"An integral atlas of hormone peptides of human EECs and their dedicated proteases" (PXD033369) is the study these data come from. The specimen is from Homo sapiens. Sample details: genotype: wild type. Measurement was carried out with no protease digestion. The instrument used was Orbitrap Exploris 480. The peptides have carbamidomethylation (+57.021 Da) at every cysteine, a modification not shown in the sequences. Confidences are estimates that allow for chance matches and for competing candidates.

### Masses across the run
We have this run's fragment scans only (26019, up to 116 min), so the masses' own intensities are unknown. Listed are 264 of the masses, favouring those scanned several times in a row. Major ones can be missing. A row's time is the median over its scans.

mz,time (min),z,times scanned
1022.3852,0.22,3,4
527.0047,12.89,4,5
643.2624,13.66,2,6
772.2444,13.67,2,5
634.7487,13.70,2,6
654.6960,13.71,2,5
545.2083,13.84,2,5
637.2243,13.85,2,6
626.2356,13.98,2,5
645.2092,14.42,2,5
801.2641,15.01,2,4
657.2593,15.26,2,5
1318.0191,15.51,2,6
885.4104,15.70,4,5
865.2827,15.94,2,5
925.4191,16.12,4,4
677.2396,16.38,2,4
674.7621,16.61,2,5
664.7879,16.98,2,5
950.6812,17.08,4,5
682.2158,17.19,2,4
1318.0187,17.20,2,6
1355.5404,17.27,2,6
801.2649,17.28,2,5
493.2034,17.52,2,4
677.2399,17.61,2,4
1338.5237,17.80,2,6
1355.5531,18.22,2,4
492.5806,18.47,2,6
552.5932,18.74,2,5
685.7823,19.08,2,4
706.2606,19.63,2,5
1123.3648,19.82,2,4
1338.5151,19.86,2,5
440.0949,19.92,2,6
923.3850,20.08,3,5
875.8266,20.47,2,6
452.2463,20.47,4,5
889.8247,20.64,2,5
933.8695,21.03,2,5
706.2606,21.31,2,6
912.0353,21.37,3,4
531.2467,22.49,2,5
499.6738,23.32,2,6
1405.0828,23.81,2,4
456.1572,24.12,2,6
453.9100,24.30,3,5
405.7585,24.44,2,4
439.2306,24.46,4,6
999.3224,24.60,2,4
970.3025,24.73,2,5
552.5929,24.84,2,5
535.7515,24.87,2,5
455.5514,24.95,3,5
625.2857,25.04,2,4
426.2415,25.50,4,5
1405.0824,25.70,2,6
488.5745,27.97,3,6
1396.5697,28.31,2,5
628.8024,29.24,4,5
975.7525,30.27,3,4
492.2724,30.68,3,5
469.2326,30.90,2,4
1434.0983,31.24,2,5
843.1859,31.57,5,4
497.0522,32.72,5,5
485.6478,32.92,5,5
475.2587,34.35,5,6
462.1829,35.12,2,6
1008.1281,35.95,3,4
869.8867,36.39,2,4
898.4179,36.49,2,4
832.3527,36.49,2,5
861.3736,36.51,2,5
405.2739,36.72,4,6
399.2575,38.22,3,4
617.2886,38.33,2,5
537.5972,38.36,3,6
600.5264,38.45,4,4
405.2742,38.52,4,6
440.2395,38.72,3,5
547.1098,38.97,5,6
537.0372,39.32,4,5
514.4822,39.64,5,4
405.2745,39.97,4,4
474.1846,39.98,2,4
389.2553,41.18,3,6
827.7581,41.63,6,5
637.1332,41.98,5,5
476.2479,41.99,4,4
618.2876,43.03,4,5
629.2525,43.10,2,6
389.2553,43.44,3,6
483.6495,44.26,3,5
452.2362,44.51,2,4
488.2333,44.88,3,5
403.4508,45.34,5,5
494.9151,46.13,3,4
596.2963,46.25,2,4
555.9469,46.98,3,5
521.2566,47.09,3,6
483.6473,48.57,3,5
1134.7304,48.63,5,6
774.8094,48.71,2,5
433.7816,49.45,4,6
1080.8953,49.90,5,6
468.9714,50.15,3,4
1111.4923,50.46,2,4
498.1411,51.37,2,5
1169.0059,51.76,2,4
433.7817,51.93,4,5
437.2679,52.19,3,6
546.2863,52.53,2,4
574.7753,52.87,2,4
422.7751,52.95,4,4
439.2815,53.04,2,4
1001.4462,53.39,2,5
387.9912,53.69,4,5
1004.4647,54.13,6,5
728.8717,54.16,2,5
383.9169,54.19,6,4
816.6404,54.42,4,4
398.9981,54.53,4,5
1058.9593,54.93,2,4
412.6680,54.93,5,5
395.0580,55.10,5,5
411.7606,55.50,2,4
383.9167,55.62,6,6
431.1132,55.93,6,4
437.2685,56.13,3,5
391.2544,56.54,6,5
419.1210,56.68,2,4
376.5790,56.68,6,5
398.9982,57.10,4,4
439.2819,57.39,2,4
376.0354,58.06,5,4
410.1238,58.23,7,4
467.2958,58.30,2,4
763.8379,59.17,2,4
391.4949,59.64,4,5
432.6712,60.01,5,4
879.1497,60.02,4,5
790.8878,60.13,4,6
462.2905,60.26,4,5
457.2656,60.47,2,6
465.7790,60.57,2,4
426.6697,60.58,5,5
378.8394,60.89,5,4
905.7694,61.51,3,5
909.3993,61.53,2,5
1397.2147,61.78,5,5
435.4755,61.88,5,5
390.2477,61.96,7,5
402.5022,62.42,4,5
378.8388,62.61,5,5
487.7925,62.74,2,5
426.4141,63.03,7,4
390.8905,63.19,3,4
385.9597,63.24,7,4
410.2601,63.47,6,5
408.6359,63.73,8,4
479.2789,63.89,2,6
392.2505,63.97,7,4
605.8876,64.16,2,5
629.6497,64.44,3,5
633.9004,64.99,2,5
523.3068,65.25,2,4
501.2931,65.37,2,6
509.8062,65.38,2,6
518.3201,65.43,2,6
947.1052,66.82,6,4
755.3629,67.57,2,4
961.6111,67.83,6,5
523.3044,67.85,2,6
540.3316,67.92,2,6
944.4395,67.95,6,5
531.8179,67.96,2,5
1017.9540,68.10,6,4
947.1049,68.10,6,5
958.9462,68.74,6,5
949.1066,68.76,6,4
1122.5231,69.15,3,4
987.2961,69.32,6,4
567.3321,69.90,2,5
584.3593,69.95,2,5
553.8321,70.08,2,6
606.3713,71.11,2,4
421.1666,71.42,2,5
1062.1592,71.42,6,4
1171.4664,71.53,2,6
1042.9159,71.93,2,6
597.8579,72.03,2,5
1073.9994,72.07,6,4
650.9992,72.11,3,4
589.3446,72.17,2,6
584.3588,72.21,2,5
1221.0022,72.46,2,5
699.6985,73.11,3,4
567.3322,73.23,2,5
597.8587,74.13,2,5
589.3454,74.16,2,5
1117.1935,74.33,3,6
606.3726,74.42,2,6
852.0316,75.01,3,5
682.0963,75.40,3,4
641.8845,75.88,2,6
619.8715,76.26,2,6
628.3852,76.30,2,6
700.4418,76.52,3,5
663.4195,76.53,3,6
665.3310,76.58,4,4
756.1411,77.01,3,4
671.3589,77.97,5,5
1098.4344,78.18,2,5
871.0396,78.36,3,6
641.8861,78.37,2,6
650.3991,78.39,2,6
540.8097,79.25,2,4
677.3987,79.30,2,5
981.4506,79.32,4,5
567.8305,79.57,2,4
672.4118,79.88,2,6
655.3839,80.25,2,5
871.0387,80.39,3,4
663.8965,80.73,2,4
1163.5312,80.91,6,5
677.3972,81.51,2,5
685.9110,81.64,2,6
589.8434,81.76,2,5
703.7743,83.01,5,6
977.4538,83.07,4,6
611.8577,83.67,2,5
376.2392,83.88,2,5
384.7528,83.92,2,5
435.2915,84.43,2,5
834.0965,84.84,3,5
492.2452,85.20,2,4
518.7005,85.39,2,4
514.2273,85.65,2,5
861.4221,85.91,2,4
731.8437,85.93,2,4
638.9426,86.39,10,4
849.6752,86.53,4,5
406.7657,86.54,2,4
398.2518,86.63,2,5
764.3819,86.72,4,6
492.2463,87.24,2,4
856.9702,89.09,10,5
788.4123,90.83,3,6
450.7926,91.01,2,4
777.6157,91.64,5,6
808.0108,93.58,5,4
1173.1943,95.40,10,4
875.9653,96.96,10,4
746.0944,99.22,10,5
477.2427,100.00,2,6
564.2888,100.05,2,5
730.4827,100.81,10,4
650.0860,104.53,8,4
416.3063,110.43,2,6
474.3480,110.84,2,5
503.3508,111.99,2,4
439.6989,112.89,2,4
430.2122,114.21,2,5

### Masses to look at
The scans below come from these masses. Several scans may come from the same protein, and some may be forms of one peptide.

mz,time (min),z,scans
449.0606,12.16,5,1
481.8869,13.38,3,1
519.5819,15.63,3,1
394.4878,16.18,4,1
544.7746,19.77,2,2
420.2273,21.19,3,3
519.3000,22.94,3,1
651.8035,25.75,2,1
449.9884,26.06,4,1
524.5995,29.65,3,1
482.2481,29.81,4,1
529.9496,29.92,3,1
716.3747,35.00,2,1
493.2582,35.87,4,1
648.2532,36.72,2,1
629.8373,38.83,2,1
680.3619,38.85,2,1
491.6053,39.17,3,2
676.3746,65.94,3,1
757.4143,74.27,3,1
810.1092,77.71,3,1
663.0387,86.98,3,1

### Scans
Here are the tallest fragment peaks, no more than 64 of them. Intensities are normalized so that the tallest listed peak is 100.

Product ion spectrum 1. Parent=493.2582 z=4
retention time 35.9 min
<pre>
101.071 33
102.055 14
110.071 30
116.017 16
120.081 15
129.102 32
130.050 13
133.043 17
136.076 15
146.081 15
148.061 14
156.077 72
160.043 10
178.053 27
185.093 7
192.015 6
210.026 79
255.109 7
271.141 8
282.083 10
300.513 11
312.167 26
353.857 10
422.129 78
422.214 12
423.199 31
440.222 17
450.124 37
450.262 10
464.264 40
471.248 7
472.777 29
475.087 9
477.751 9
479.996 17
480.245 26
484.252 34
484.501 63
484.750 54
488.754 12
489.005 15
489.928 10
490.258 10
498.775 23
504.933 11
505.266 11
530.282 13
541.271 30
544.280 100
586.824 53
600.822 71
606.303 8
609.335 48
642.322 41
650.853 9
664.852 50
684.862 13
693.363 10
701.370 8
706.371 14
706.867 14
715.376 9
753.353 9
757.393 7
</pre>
Sequence: LRELRCVCLQTTQGVH
Posterior probability: 99%
Could also be: -
Source protein: C-X-C motif chemokine 5 (CXCL5, P42830)
Annotation: 101.071 immonium Q, 102.055 immonium E, 110.071 immonium H, 133.043 immonium C(cam), 156.077 y1, 271.141 y5 2+, 312.167 y3, 422.214 y4-H2O, 423.199 y4-NH3, 440.222 y4, 464.264 b7 2+, 488.754 p-H2O 4+, 489.005 p-NH3 4+, 541.271 y5, 544.280 b8 2+, 600.822 b9 2+, 642.322 y6, 664.852 b10 2+, 706.371 b11-H2O 2+, 706.867 b11-NH3 2+, 715.376 b11 2+, 753.353 y7-NH3, 757.393 b12-NH3 2+

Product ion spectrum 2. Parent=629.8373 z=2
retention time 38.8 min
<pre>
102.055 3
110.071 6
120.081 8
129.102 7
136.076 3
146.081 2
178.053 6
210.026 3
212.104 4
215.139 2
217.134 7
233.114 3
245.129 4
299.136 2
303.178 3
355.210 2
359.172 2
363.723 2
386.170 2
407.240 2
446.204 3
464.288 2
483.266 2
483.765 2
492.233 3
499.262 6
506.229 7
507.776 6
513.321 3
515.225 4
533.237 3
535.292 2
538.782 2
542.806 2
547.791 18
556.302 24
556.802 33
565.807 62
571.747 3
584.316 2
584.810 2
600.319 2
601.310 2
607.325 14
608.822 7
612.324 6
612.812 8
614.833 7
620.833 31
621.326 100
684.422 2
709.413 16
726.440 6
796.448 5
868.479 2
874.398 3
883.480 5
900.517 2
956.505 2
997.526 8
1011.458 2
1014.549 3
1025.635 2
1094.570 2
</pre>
Sequence: FPNSSPGLRRQ
Posterior probability: 99%
Could also be: -
Source protein: Cadherin-1 (CDH1, P12830)
Annotation: 120.081 immonium F, 212.104 internal PN, 217.134 a2, 245.129 b2, 299.136 internal PNS, 303.178 y2, 355.210 y6-NH3 2+, 359.172 b3, 363.723 y6 2+, 386.170 internal PNSS, 407.240 y7 2+, 446.204 b4, 499.262 y9-NH3 2+, 507.776 y9 2+, 515.225 b5-H2O, 533.237 b5, 556.302 y10 2+, 556.802 b10 2+, 620.833 p-H2O 2+, 621.326 p-NH3 2+, 709.413 y6-NH3, 726.440 y6, 796.448 y7-NH3, 883.480 y8-NH3, 956.505 b9, 997.526 y9-NH3, 1014.549 y9

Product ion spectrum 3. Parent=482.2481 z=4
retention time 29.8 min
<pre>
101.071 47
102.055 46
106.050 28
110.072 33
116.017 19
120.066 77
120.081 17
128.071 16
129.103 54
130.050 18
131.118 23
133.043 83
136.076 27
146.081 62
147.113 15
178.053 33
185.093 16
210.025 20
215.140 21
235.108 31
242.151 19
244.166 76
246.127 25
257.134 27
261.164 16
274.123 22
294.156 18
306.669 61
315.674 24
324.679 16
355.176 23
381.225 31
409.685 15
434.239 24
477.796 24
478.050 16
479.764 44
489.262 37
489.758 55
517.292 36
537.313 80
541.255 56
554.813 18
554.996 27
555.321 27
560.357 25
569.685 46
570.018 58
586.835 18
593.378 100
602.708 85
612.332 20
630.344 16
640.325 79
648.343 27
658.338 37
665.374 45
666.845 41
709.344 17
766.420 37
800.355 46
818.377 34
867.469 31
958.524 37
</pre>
Sequence: ELRCVCLQTTQGVHPK
Posterior probability: 99%
Could also be: -
Source protein: C-X-C motif chemokine 5 (CXCL5, P42830)
Annotation: 101.071 immonium Q, 102.055 a1, 110.072 immonium H, 129.103 y1-H2O, 133.043 immonium C(cam), 147.113 y1, 215.140 a2, 244.166 y2, 294.156 internal GVH, 324.679 y6-NH3 2+, 381.225 y3, 409.685 b6 2+, 434.239 y8 2+, 489.262 y9-H2O 2+, 489.758 y9-NH3 2+, 537.313 y5, 541.255 b4-H2O, 554.813 y10 2+, 630.344 a5, 640.325 b5-H2O, 648.343 y6-NH3, 658.338 b5, 665.374 y6, 766.420 y7, 800.355 b6-H2O, 818.377 b6, 867.469 y8

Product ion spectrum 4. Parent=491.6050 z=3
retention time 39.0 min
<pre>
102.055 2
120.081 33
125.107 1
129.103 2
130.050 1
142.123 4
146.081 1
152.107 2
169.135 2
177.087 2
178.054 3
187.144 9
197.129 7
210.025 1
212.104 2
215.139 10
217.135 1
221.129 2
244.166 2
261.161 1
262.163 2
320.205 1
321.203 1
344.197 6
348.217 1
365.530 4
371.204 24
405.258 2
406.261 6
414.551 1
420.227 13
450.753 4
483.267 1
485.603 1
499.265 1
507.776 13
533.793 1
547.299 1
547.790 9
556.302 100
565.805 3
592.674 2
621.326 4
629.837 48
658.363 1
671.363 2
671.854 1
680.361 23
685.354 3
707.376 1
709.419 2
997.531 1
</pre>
Sequence: LTFPNSSPGLRRQ
Posterior probability: 90%
Could also be: -
Source protein: Cadherin-1 (CDH1, P12830)
Annotation: 120.081 immonium F, 130.050 y1-NH3, 187.144 a2, 197.129 b2-H2O, 212.104 internal PN, 215.139 b2, 344.197 b3-H2O, 371.204 y10 3+, 420.227 y11 3+, 450.753 y8 2+, 485.603 p-H2O 3+, 499.265 y9-NH3 2+, 507.776 y9 2+, 547.299 y10-H2O 2+, 547.790 y10-NH3 2+, 556.302 y10 2+, 621.326 y11-NH3 2+, 629.837 y11 2+, 671.854 y12-NH3 2+, 680.361 y12 2+

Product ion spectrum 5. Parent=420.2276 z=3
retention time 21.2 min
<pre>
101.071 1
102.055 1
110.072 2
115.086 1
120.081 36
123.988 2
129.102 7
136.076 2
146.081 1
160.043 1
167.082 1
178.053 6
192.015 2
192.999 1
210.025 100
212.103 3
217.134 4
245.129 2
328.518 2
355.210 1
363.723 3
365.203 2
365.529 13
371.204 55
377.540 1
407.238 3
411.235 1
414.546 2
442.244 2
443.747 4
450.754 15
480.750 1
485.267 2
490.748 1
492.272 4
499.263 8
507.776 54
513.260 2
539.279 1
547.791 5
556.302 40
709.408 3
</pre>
Same neutral mass as scan 2, in a different charge state, but 18 min earlier. Shared peaks include that scan's b2, y6 2+, y7 2+, y9 2+ and y10 2+.
Sequence: FPNSSPGLRRQ
Posterior probability: 99%
Could also be: -
Source protein: Cadherin-1 (CDH1, P12830)
Annotation: 101.071 immonium Q, 120.081 immonium F, 212.103 internal PN, 217.134 a2, 245.129 b2, 355.210 y6-NH3 2+, 363.723 y6 2+, 371.204 y10 3+, 407.238 y7 2+, 450.754 y8 2+, 499.263 y9-NH3 2+, 507.776 y9 2+, 547.791 b10-H2O 2+, 556.302 y10 2+, 709.408 y6-NH3

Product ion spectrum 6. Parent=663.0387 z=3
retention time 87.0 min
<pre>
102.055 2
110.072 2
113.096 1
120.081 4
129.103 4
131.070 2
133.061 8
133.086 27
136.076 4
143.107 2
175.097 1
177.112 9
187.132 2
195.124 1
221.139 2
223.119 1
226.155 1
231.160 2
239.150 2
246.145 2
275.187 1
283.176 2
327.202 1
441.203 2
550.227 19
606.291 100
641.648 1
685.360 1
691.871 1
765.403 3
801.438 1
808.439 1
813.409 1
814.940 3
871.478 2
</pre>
Sequence: AENKEIQKLAEQFVLLN
Posterior probability: 90%
Could also be: -
Source protein: Anterior gradient protein 2 homolog (AGR2, O95994)
Annotation: 102.055 immonium E, 120.081 immonium F, 133.061 y1, 246.145 y2, 685.360 b6, 691.871 b12 2+, 765.403 b13 2+, 813.409 b7, 814.940 b14 2+, 871.478 b15 2+

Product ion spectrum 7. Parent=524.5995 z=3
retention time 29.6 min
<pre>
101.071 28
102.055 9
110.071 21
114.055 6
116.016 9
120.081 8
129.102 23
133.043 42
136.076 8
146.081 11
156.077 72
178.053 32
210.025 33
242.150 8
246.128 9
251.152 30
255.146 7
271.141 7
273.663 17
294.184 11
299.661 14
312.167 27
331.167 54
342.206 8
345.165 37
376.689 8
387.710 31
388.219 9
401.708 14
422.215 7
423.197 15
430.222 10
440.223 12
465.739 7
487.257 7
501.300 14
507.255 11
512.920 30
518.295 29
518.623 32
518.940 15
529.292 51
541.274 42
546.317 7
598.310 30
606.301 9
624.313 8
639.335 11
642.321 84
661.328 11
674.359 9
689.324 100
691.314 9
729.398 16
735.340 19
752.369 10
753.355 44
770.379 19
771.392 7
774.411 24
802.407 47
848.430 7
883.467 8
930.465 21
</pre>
Compared with scan 1, this peptide measures about 398.23 Da lighter. The peaks in common include scan 1's y1, y3, y4, y5, y5 2+ and y6. Moved by the same mass, divided by the ion's charge: that scan's b8 2+ to 345.165 (b5 2+ here), b9 2+ to 401.708 (b6 2+ here), b10 2+ to 465.739 (b7 2+ here).
Sequence: LRCVCLQTTQGVH
Posterior probability: 99%
Could also be: -
Source protein: C-X-C motif chemokine 5 (CXCL5, P42830)
Annotation: 101.071 immonium Q, 110.071 immonium H, 133.043 immonium C(cam), 156.077 y1, 242.150 internal LQ, 255.146 y2, 271.141 y5 2+, 312.167 y3, 345.165 b5 2+, 376.689 y7-H2O 2+, 401.708 b6 2+, 422.215 y4-H2O, 423.197 y4-NH3, 430.222 b3, 440.223 y4, 465.739 b7 2+, 501.300 a4, 507.255 b8-H2O 2+, 529.292 b4, 541.274 y5, 624.313 y6-H2O, 642.321 y6, 661.328 a5, 689.324 b5, 752.369 y7-H2O, 753.355 y7-NH3, 770.379 y7, 774.411 a6, 802.407 b6, 883.467 y8, 930.465 b7

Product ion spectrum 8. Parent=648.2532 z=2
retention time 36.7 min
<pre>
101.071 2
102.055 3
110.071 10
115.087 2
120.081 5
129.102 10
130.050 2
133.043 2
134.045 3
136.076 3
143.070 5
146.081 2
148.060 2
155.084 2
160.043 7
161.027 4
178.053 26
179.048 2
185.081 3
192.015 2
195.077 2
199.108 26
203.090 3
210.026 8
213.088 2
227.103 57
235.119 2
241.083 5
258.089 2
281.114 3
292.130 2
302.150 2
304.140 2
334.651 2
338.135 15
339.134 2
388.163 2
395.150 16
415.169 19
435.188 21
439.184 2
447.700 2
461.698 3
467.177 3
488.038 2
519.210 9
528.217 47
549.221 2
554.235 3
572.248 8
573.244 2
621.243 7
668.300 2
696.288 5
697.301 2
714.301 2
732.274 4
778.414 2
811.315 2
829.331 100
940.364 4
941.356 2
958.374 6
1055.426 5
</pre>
Sequence: [Gln->pyro-Glu]-QEPEPCHPGFD
Posterior probability: 99%
Could also be: -
Source protein: Cadherin-1 (CDH1, P12830)
Annotation: 101.071 immonium Q, 102.055 immonium E, 110.071 immonium H, 120.081 immonium F, 133.043 immonium C(cam), 134.045 y1, 199.108 internal EP-CO, 213.088 a2, 227.103 internal EP, 235.119 internal HP, 241.083 b2, 258.089 internal PC, 281.114 y2, 302.150 internal PGF, 338.135 b3, 395.150 internal PCH, 415.169 y7 2+, 435.188 y4, 439.184 a4, 467.177 b4, 519.210 y9-H2O 2+, 528.217 y9 2+, 549.221 internal PCHPG, 554.235 y5-H2O, 572.248 y5, 621.243 internal PEPCH, 696.288 internal PCHPGF, 732.274 y6, 811.315 y7-H2O, 829.331 y7, 940.364 b8-H2O, 941.356 b8-NH3, 958.374 b8, 1055.426 y9

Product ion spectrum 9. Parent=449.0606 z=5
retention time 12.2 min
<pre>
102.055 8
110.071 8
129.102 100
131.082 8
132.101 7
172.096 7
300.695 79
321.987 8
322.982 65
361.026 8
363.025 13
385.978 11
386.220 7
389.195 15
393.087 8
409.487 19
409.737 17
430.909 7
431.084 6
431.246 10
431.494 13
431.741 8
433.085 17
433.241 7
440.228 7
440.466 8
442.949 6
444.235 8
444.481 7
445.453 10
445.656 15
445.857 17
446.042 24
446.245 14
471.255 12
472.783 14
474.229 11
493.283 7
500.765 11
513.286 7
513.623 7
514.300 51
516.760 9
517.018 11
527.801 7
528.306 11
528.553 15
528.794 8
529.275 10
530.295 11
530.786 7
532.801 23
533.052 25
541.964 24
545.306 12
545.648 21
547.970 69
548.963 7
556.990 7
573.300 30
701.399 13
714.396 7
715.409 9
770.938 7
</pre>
Sequence: RDTTVKPGAKKDTKDSRPKL
Posterior probability: 90%
Could also be: -
Source protein: Anterior gradient protein 2 homolog (AGR2, O95994)
Annotation: 132.101 y1, 300.695 y5 2+, 433.241 b12 3+, 445.453 p-H2O 5+, 445.656 p-NH3 5+, 445.857 p-NH3 5+ 13C, 472.783 y8 2+, 474.229 b4, 514.300 y14 3+, 527.801 b10 2+, 530.295 y9 2+, 545.306 a5, 547.970 b15 3+, 556.990 y15 3+, 573.300 b5, 701.399 b6, 715.409 y6, 770.938 y14 2+

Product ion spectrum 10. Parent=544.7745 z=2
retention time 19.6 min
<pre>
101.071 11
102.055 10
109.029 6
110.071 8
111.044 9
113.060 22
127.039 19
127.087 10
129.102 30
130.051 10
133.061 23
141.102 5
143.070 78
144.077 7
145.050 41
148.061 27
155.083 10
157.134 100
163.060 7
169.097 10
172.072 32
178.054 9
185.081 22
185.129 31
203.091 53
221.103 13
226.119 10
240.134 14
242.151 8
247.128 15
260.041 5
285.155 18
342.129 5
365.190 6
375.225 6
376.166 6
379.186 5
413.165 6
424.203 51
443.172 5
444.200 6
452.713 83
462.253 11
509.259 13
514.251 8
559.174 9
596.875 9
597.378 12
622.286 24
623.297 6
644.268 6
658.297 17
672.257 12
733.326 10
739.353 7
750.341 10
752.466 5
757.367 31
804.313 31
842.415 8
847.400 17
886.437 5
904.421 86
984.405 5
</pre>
Sequence: AIGPQCSKVE
Posterior probability: 99%
Could also be: -
Source protein: C-X-C motif chemokine 5 (CXCL5, P42830)
Annotation: 101.071 immonium Q, 102.055 immonium E, 127.087 internal GP-CO, 130.051 y1-H2O, 148.061 y1, 155.083 internal GP, 157.134 a2, 185.129 b2, 226.119 internal PQ, 242.151 b3, 247.128 y2, 375.225 y3, 376.166 internal CSK, 424.203 y7 2+, 443.172 internal GPQC, 444.200 y8-NH3 2+, 452.713 y8 2+, 462.253 y4, 509.259 y9 2+, 622.286 y5, 733.326 y6-NH3, 750.341 y6, 842.415 b8, 847.400 y7, 904.421 y8

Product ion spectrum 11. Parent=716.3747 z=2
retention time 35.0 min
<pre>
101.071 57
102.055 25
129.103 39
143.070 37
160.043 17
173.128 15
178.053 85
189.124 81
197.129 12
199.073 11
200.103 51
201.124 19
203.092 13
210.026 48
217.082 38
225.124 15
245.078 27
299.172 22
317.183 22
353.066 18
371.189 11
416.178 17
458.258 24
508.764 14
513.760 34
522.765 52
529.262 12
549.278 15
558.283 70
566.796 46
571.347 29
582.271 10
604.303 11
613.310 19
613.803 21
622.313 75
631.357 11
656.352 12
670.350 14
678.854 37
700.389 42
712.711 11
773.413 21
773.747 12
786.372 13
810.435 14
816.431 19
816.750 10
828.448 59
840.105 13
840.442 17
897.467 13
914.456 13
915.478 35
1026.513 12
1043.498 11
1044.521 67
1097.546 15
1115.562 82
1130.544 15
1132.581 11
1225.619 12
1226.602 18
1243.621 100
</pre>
Sequence: LSEKLEQSEAQLG
Posterior probability: 99%
Could also be: -
Source protein: COP9 signalosome complex subunit 5 (COPS5, Q92905)
Annotation: 101.071 immonium Q, 102.055 immonium E, 173.128 a2, 189.124 y2, 199.073 internal SE-H2O, 200.103 internal AQ, 201.124 b2, 217.082 internal SE, 299.172 y3-H2O, 317.183 y3, 371.189 y4-NH3, 416.178 internal QSEA, 458.258 b4, 513.760 b9-H2O 2+, 522.765 b9 2+, 549.278 b10-H2O 2+, 558.283 b10 2+, 571.347 b5, 613.310 b11-H2O 2+, 613.803 b11-NH3 2+, 622.313 b11 2+, 678.854 b12 2+, 700.389 b6, 810.435 b7-H2O, 828.448 b7, 897.467 b8-H2O, 915.478 b8, 1026.513 b9-H2O, 1044.521 b9, 1097.546 b10-H2O, 1115.562 b10, 1225.619 b11-H2O, 1226.602 b11-NH3, 1243.621 b11

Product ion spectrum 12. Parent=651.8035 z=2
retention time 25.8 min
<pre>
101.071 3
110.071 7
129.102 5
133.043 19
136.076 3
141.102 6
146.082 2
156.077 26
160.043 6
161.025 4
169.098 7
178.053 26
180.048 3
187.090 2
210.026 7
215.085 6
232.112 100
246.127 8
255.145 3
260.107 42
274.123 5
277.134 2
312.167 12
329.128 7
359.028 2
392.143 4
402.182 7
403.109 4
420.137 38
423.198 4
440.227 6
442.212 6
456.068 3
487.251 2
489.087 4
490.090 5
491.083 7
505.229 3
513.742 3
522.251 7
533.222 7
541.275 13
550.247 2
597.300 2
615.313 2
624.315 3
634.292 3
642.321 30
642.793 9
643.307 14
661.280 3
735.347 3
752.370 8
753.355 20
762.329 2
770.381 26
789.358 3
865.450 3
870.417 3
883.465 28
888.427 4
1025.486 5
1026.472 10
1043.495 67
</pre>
Against scan 7, this peptide measures about 269.18 Da lighter. Recurring here: scan 7's y1, y2, y3, y4, y5, y6, y7 and y8. Moved by the same mass: that scan's b4 to 260.107 (b2 here), b5 to 420.137 (b3 here), b6 to 533.222 (b4 here), b7 to 661.280 (b5 here).
Sequence: CVCLQTTQGVH
Posterior probability: 99%
Could also be: -
Source protein: C-X-C motif chemokine 5 (CXCL5, P42830)
Annotation: 101.071 immonium Q, 110.071 immonium H, 133.043 a1, 156.077 y1, 232.112 a2, 246.127 internal CL-CO, 255.145 y2, 260.107 b2, 274.123 internal CL, 312.167 y3, 392.143 a3, 402.182 internal CLQ, 420.137 b3, 423.198 y4-NH3, 440.227 y4, 505.229 a4, 513.742 y9-NH3 2+, 522.251 y9 2+, 533.222 b4, 541.275 y5, 624.315 y6-H2O, 642.321 y6, 642.793 p-H2O 2+, 661.280 b5, 752.370 y7-H2O, 753.355 y7-NH3, 762.329 b6, 770.381 y7, 865.450 y8-H2O, 883.465 y8, 1025.486 y9-H2O, 1026.472 y9-NH3, 1043.495 y9

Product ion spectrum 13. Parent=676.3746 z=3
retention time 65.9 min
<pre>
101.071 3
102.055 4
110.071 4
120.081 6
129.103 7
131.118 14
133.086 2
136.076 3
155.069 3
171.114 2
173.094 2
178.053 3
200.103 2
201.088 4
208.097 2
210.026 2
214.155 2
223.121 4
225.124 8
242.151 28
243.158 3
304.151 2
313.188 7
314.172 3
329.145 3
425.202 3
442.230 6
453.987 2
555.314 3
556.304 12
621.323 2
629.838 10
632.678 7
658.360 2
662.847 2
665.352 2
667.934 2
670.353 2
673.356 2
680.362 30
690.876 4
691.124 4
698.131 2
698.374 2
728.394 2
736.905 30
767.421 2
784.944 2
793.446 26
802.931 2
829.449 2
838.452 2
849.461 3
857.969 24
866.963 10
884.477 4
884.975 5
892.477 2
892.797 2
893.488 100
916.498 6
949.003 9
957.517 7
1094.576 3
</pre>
Relative to scan 4, the neutral mass is about 554.31 Da heavier. Shared peaks include scan 4's y10 2+, y11 2+ and y12 2+.
Sequence: IQAELLTFPNSSPGLRRQ
Posterior probability: 90%
Could also be: -
Source protein: Cadherin-1 (CDH1, P12830)
Annotation: 101.071 immonium Q, 102.055 immonium E, 120.081 immonium F, 171.114 internal GL, 173.094 internal AE-CO, 200.103 internal QA, 201.088 internal AE, 214.155 a2, 225.124 b2-NH3, 242.151 b2, 313.188 b3, 314.172 internal AEL, 329.145 internal QAE, 425.202 b4-NH3, 442.230 b4, 555.314 b5, 556.304 y10 2+, 621.323 y11-NH3 2+, 629.838 y11 2+, 680.362 y12 2+, 728.394 y13-NH3 2+, 736.905 y13 2+, 793.446 y14 2+, 849.461 y15-NH3 2+, 857.969 y15 2+, 884.477 y16-H2O 2+, 884.975 y16-NH3 2+, 893.488 y16 2+, 949.003 y17-NH3 2+, 957.517 y17 2+, 1094.576 y10-NH3

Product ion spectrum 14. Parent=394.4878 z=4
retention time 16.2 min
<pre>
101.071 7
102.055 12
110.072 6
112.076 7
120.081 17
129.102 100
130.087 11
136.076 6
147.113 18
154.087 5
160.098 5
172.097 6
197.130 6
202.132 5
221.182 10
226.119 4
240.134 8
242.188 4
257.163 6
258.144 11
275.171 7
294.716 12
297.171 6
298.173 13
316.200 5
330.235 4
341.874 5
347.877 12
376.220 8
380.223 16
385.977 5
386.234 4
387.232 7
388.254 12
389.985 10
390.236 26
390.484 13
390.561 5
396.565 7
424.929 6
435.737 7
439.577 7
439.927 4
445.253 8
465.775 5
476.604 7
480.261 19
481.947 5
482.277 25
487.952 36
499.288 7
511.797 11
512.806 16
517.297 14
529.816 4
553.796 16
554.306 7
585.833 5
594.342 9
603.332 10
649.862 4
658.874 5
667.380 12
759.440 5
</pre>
Sequence: LKKVFAENKEIQK
Posterior probability: 99%
Could also be: -
Source protein: Anterior gradient protein 2 homolog (AGR2, O95994)
Annotation: 101.071 immonium Q, 102.055 immonium E, 120.081 immonium F, 129.102 y1-H2O, 130.087 y1-NH3, 147.113 y1, 242.188 b2, 257.163 y2-H2O, 258.144 y2-NH3, 275.171 y2, 380.223 y6 2+, 388.254 y3, 389.985 p-H2O 4+, 390.236 p-NH3 4+, 390.484 p-NH3 4+ 13C, 396.565 b10 3+, 435.737 y7-H2O 2+, 445.253 y11 3+, 465.775 b8 2+, 480.261 y8 2+, 487.952 y12 3+, 499.288 y4-H2O, 517.297 y4, 529.816 b9 2+, 553.796 y9 2+, 585.833 b10-NH3 2+, 594.342 b10 2+, 603.332 y10 2+, 658.874 y11-NH3 2+, 667.380 y11 2+, 759.440 y6

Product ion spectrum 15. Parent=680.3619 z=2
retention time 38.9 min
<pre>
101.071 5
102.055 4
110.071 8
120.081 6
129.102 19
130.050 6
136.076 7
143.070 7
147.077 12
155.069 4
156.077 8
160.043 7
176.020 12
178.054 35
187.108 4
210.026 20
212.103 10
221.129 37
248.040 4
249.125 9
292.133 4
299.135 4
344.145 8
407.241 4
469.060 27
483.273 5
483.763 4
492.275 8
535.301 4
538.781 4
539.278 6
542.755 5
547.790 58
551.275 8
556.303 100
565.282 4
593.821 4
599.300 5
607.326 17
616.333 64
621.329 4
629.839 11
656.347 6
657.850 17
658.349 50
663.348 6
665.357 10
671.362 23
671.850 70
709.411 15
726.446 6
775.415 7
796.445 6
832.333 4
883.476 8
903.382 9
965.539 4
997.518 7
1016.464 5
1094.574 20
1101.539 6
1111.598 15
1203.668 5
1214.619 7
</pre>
Against scan 2, this peptide measures about 101.05 Da heavier. The peaks in common include that scan's y6, y7 2+ and y10 2+. Shifted by that mass, divided by the ion's charge: that scan's b10 2+ to 607.326 (b11 2+ here).
Sequence: TFPNSSPGLRRQ
Posterior probability: 90%
Could also be: -
Source protein: Cadherin-1 (CDH1, P12830)
Annotation: 101.071 immonium Q, 120.081 immonium F, 130.050 y1-NH3, 147.077 y1, 212.103 internal PN, 221.129 a2, 249.125 b2, 299.135 internal PNS, 407.241 y7 2+, 547.790 y10-NH3 2+, 556.303 y10 2+, 607.326 b11 2+, 621.329 y11-NH3 2+, 629.839 y11 2+, 671.362 p-H2O 2+, 671.850 p-NH3 2+, 709.411 y6-NH3, 726.446 y6, 796.445 y7-NH3, 883.476 y8-NH3, 997.518 y9-NH3, 1094.574 y10-NH3, 1111.598 y10

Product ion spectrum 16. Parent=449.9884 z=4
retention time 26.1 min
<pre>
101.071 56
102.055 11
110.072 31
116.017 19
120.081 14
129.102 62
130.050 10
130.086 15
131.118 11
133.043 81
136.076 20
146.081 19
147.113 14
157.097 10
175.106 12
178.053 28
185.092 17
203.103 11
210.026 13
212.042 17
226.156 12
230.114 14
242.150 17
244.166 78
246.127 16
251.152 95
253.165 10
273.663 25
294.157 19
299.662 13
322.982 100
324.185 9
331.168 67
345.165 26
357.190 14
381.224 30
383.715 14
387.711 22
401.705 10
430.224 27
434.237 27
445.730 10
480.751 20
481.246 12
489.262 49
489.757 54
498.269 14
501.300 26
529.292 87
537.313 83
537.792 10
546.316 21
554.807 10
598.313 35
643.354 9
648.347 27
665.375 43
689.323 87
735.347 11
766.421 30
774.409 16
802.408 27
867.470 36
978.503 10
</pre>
Relative to scan 3, the neutral mass is about 129.04 Da lighter. The peaks in common include scan 3's y2, y3, y5, y6, y7, y8, y8 2+ and y10 2+. Shifted by that mass, divided by the ion's charge: scan 3's b5 to 529.292 (b4 here), b6 to 689.323 (b5 here), b6 2+ to 345.165 (b5 2+ here).
Sequence: LRCVCLQTTQGVHPK
Posterior probability: 99%
Could also be: -
Source protein: C-X-C motif chemokine 5 (CXCL5, P42830)
Annotation: 101.071 immonium Q, 110.072 immonium H, 129.102 y1-H2O, 130.086 y1-NH3, 133.043 immonium C(cam), 147.113 y1, 157.097 internal GV, 175.106 internal TT-CO, 185.092 internal TT-H2O, 203.103 internal TT, 226.156 y2-H2O, 230.114 internal QT, 242.150 internal LQ, 244.166 y2, 253.165 b2-NH3, 294.157 internal GVH, 345.165 b5 2+, 381.224 y3, 383.715 y7 2+, 401.705 b6 2+, 430.224 b3, 434.237 y8 2+, 445.730 p-NH3 4+, 489.262 y9-H2O 2+, 489.757 y9-NH3 2+, 498.269 y9 2+, 501.300 a4, 529.292 b4, 537.313 y5, 554.807 y10 2+, 648.347 y6-NH3, 665.375 y6, 689.323 b5, 766.421 y7, 774.409 a6, 802.408 b6, 867.470 y8, 978.503 y9-NH3

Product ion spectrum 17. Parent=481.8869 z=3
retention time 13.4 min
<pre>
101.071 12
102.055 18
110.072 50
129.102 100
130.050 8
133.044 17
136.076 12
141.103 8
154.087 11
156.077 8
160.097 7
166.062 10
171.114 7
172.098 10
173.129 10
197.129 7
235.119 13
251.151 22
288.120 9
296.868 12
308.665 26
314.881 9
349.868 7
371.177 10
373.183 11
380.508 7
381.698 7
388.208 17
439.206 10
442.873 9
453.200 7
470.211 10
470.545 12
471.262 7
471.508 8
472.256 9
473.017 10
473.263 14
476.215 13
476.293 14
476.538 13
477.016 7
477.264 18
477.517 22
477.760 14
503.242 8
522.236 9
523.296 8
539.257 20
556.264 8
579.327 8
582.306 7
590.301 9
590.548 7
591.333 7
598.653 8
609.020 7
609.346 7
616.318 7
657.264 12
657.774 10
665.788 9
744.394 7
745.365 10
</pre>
Sequence: IHHLDECPHSQA
Posterior probability: 99%
Could also be: -
Source protein: Anterior gradient protein 2 homolog (AGR2, O95994)
Annotation: 101.071 immonium Q, 102.055 immonium E, 110.072 immonium H, 133.044 immonium C(cam), 251.151 b2, 288.120 y3-NH3, 308.665 b5 2+, 373.183 b6 2+, 388.208 b3, 453.200 b7 2+, 476.215 p-NH3 3+, 522.236 y5-NH3, 539.257 y5, 616.318 b5, 657.264 y11-NH3 2+, 665.788 y11 2+, 745.365 b6

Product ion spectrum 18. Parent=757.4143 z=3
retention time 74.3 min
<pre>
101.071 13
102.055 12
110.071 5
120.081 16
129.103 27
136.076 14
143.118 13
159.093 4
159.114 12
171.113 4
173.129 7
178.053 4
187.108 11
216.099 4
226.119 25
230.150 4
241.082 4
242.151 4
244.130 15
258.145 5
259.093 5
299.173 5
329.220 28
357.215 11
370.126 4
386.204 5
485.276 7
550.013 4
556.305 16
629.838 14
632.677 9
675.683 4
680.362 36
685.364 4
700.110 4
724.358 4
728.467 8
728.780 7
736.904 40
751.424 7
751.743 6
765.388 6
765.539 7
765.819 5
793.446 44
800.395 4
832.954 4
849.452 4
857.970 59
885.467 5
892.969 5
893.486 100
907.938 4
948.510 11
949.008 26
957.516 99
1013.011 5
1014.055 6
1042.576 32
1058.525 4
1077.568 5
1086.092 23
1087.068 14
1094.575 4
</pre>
Compared with scan 13, the neutral mass is about 243.12 Da heavier. Recurring here: that scan's y11 2+, y12 2+, y13 2+, y14 2+, y15 2+, y16 2+ and y17 2+. Shifted by that mass: that scan's b2 to 485.276 (b5 here), b3 to 556.305 (b6 here).
Sequence: VSGIQAELLTFPNSSPGLRRQ
Posterior probability: 99%
Could also be: -
Source protein: Cadherin-1 (CDH1, P12830)
Annotation: 101.071 immonium Q, 102.055 immonium E, 120.081 immonium F, 143.118 internal GI-CO, 159.114 a2, 171.113 internal GI, 187.108 b2, 226.119 b3-H2O, 242.151 internal IQ, 244.130 b3, 258.145 internal SGI, 299.173 internal GIQ, 329.220 a4, 357.215 b4, 386.204 internal SGIQ, 485.276 b5, 556.305 b6, 629.838 y11 2+, 680.362 y12 2+, 736.904 y13 2+, 751.743 p-NH3 3+, 793.446 y14 2+, 849.452 y15-NH3 2+, 857.970 y15 2+, 893.486 y16 2+, 948.510 y17-H2O 2+, 949.008 y17-NH3 2+, 957.516 y17 2+, 1014.055 y18 2+, 1042.576 y19 2+, 1077.568 y20-NH3 2+, 1086.092 y20 2+, 1094.575 y10-NH3

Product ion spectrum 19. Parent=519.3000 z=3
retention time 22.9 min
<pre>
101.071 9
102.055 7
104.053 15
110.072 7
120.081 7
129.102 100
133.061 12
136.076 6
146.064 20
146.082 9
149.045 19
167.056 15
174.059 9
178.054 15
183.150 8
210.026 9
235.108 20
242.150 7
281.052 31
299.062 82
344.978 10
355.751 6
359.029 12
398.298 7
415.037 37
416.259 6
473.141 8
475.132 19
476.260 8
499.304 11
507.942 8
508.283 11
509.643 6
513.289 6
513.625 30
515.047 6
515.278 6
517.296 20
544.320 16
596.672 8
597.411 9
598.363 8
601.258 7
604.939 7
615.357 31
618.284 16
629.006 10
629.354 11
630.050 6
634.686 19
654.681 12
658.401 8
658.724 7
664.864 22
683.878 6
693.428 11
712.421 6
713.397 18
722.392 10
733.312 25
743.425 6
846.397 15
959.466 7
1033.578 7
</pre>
Sequence: KVIQKILDGGNKEN
Posterior probability: 90%
Could also be: -
Source protein: C-X-C motif chemokine 5 (CXCL5, P42830)
Annotation: 101.071 immonium Q, 102.055 immonium E, 133.061 y1, 355.751 b6 2+, 513.289 p-H2O 3+, 513.625 p-NH3 3+, 597.411 b5, 601.258 y6-NH3, 618.284 y6, 664.864 y12 2+, 712.421 b13 2+, 733.312 y7, 846.397 y8

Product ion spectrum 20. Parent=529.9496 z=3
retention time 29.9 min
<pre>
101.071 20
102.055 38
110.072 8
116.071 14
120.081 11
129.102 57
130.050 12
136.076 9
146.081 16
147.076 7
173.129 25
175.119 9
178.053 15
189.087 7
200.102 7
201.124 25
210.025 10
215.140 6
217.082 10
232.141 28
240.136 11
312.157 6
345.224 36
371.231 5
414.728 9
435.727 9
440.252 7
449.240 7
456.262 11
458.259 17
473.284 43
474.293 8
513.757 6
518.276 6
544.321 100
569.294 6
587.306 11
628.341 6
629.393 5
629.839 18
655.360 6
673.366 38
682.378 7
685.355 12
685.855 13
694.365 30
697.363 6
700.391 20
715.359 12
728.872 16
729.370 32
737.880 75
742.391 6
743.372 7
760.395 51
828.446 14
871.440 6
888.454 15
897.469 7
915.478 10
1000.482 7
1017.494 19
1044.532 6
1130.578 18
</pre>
Compared with scan 11, this peptide measures about 156.09 Da heavier. Shared peaks include scan 11's b2, b4, b6, b7, b8 and b9. Moved by the same mass: scan 11's y2 to 345.224 (y3 here), y3 to 473.284 (y4 here).
Sequence: LSEKLEQSEAQLGR
Posterior probability: 99%
Could also be: -
Source protein: COP9 signalosome complex subunit 5 (COPS5, Q92905)
Annotation: 101.071 immonium Q, 102.055 immonium E, 173.129 a2, 175.119 y1, 189.087 internal SE-CO, 200.102 internal AQ, 201.124 b2, 217.082 internal SE, 232.141 y2, 312.157 b3-H2O, 345.224 y3, 371.231 internal EKL, 414.728 b7 2+, 435.727 y8-H2O 2+, 440.252 b4-H2O, 449.240 b8-H2O 2+, 456.262 y4-NH3, 458.259 b4, 473.284 y4, 513.757 b9-H2O 2+, 544.321 y5, 629.839 y11 2+, 655.360 y6-H2O, 673.366 y6, 682.378 b6-H2O, 685.355 y12-H2O 2+, 685.855 y12-NH3 2+, 694.365 y12 2+, 700.391 b6, 728.872 y13-H2O 2+, 729.370 y13-NH3 2+, 737.880 y13 2+, 742.391 y7-H2O, 743.372 y7-NH3, 760.395 y7, 828.446 b7, 888.454 y8, 897.469 b8-H2O, 915.478 b8, 1017.494 y9, 1044.532 b9, 1130.578 y10

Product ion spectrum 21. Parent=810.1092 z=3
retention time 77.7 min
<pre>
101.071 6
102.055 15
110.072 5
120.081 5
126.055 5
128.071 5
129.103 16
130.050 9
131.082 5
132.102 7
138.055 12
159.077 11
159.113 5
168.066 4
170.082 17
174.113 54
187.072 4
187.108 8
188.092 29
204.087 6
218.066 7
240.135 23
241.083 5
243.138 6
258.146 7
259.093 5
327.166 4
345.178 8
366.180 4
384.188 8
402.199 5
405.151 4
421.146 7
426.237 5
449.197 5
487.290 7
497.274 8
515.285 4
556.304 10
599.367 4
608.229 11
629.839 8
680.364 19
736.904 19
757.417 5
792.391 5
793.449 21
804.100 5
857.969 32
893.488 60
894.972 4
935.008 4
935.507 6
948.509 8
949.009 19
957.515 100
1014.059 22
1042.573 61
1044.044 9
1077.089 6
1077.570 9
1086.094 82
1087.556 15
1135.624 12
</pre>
Against scan 18, the neutral mass is about 158.08 Da heavier. Shared peaks include that scan's y13 2+, y14 2+, y15 2+, y16 2+, y17 2+, y18 2+, y19 2+ and y20 2+.
Sequence: ASVSGIQAELLTFPNSSPGLRRQ
Posterior probability: 99%
Could also be: -
Source protein: Cadherin-1 (CDH1, P12830)
Annotation: 101.071 immonium Q, 102.055 immonium E, 120.081 immonium F, 130.050 y1-NH3, 131.082 a2, 159.077 b2, 159.113 internal SV-CO, 187.108 internal SV, 240.135 b3-H2O, 258.146 b3, 327.166 b4-H2O, 345.178 b4, 384.188 b5-H2O, 402.199 b5, 487.290 a6, 497.274 b6-H2O, 515.285 b6, 556.304 y10 2+, 629.839 y11 2+, 680.364 y12 2+, 736.904 y13 2+, 757.417 y21 3+, 793.449 y14 2+, 804.100 p-H2O 3+, 857.969 y15 2+, 893.488 y16 2+, 948.509 y17-H2O 2+, 949.009 y17-NH3 2+, 957.515 y17 2+, 1014.059 y18 2+, 1042.573 y19 2+, 1077.089 y20-H2O 2+, 1077.570 y20-NH3 2+, 1086.094 y20 2+, 1135.624 y21 2+

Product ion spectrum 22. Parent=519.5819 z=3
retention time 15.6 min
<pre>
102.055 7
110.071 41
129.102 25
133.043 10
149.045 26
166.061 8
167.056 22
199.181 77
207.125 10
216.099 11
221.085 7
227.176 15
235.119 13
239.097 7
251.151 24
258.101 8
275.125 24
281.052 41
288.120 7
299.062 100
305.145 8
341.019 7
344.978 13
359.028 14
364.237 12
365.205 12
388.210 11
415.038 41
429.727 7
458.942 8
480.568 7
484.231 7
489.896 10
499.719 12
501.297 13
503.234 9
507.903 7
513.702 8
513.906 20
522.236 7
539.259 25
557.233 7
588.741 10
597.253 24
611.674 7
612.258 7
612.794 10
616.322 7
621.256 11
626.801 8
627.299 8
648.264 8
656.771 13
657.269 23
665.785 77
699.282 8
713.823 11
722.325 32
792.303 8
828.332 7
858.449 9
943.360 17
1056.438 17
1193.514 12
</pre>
Compared with scan 17, the neutral mass is about 113.09 Da heavier. Recurring here: that scan's y5 and y11 2+. Shifted by that mass, divided by the ion's charge: that scan's b2 to 364.237 (b3 here), b3 to 501.297 (b4 here), b5 2+ to 365.205 (b6 2+ here), b6 to 858.449 (b7 here), b6 2+ to 429.727 (b7 2+ here).
Sequence: IIHHLDECPHSQA
Posterior probability: 99%
Could also be: -
Source protein: Anterior gradient protein 2 homolog (AGR2, O95994)
Annotation: 102.055 immonium E, 110.071 immonium H, 133.043 immonium C(cam), 199.181 a2, 207.125 internal PH-CO, 216.099 internal SQ, 227.176 b2, 235.119 internal PH, 251.151 b4 2+, 275.125 internal HH, 288.120 y3-NH3, 305.145 y3, 364.237 b3, 365.205 b6 2+, 388.210 internal IHH, 429.727 b7 2+, 501.297 b4, 503.234 internal HHLD, 513.906 p-NH3 3+, 522.236 y5-NH3, 539.259 y5, 588.741 y10-NH3 2+, 597.253 y10 2+, 626.801 b10 2+, 627.299 b10 2+ 13C, 656.771 y11-H2O 2+, 657.269 y11-NH3 2+, 665.785 y11 2+, 699.282 y6, 713.823 y12-NH3 2+, 722.325 y12 2+, 828.332 y7, 858.449 b7, 943.360 y8, 1056.438 y9, 1193.514 y10

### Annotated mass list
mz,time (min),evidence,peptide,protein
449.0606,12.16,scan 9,RDTTVKPGAKKDTKDSRPKL,AGR2
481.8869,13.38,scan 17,IHHLDECPHSQA,AGR2
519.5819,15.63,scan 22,IIHHLDECPHSQA,AGR2
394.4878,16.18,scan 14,LKKVFAENKEIQK,AGR2
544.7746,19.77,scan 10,AIGPQCSKVE,CXCL5
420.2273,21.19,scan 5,FPNSSPGLRRQ,CDH1
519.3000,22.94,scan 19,KVIQKILDGGNKEN,CXCL5
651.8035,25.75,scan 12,CVCLQTTQGVH,CXCL5
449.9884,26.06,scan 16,LRCVCLQTTQGVHPK,CXCL5
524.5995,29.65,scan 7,LRCVCLQTTQGVH,CXCL5
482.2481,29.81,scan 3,ELRCVCLQTTQGVHPK,CXCL5
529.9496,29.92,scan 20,LSEKLEQSEAQLGR,COPS5
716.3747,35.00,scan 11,LSEKLEQSEAQLG,COPS5
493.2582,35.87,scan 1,LRELRCVCLQTTQGVH,CXCL5
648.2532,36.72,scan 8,[Gln->pyro-Glu]-QEPEPCHPGFD,CDH1
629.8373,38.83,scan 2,FPNSSPGLRRQ,CDH1
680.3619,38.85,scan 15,TFPNSSPGLRRQ,CDH1
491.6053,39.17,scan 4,LTFPNSSPGLRRQ,CDH1
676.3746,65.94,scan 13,IQAELLTFPNSSPGLRRQ,CDH1
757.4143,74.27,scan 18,VSGIQAELLTFPNSSPGLRRQ,CDH1
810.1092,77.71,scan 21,ASVSGIQAELLTFPNSSPGLRRQ,CDH1
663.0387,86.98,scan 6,AENKEIQKLAEQFVLLN,AGR2

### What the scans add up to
- Scans 1, 3, 7, 10, 12, 16 and 19: 7 peptides of C-X-C motif chemokine 5 (CXCL5, P42830). These scans cover residues 44-61, 70-79 and 101-114 of its 114 residues.
- Scans 2, 4, 5, 8, 13, 15, 18 and 21: 7 peptides of Cadherin-1 (CDH1, P12830). These scans cover residues 23-33 and 130-152 of its 882 residues.
- Scans 6, 9, 14, 17 and 22: 5 peptides of Anterior gradient protein 2 homolog (AGR2, O95994). These scans cover residues 21-40 and 74-108 of its 175 residues.
- Scans 11 and 20: 2 peptides of COP9 signalosome complex subunit 5 (COPS5, Q92905). These scans cover residues 269-282 of its 334 residues.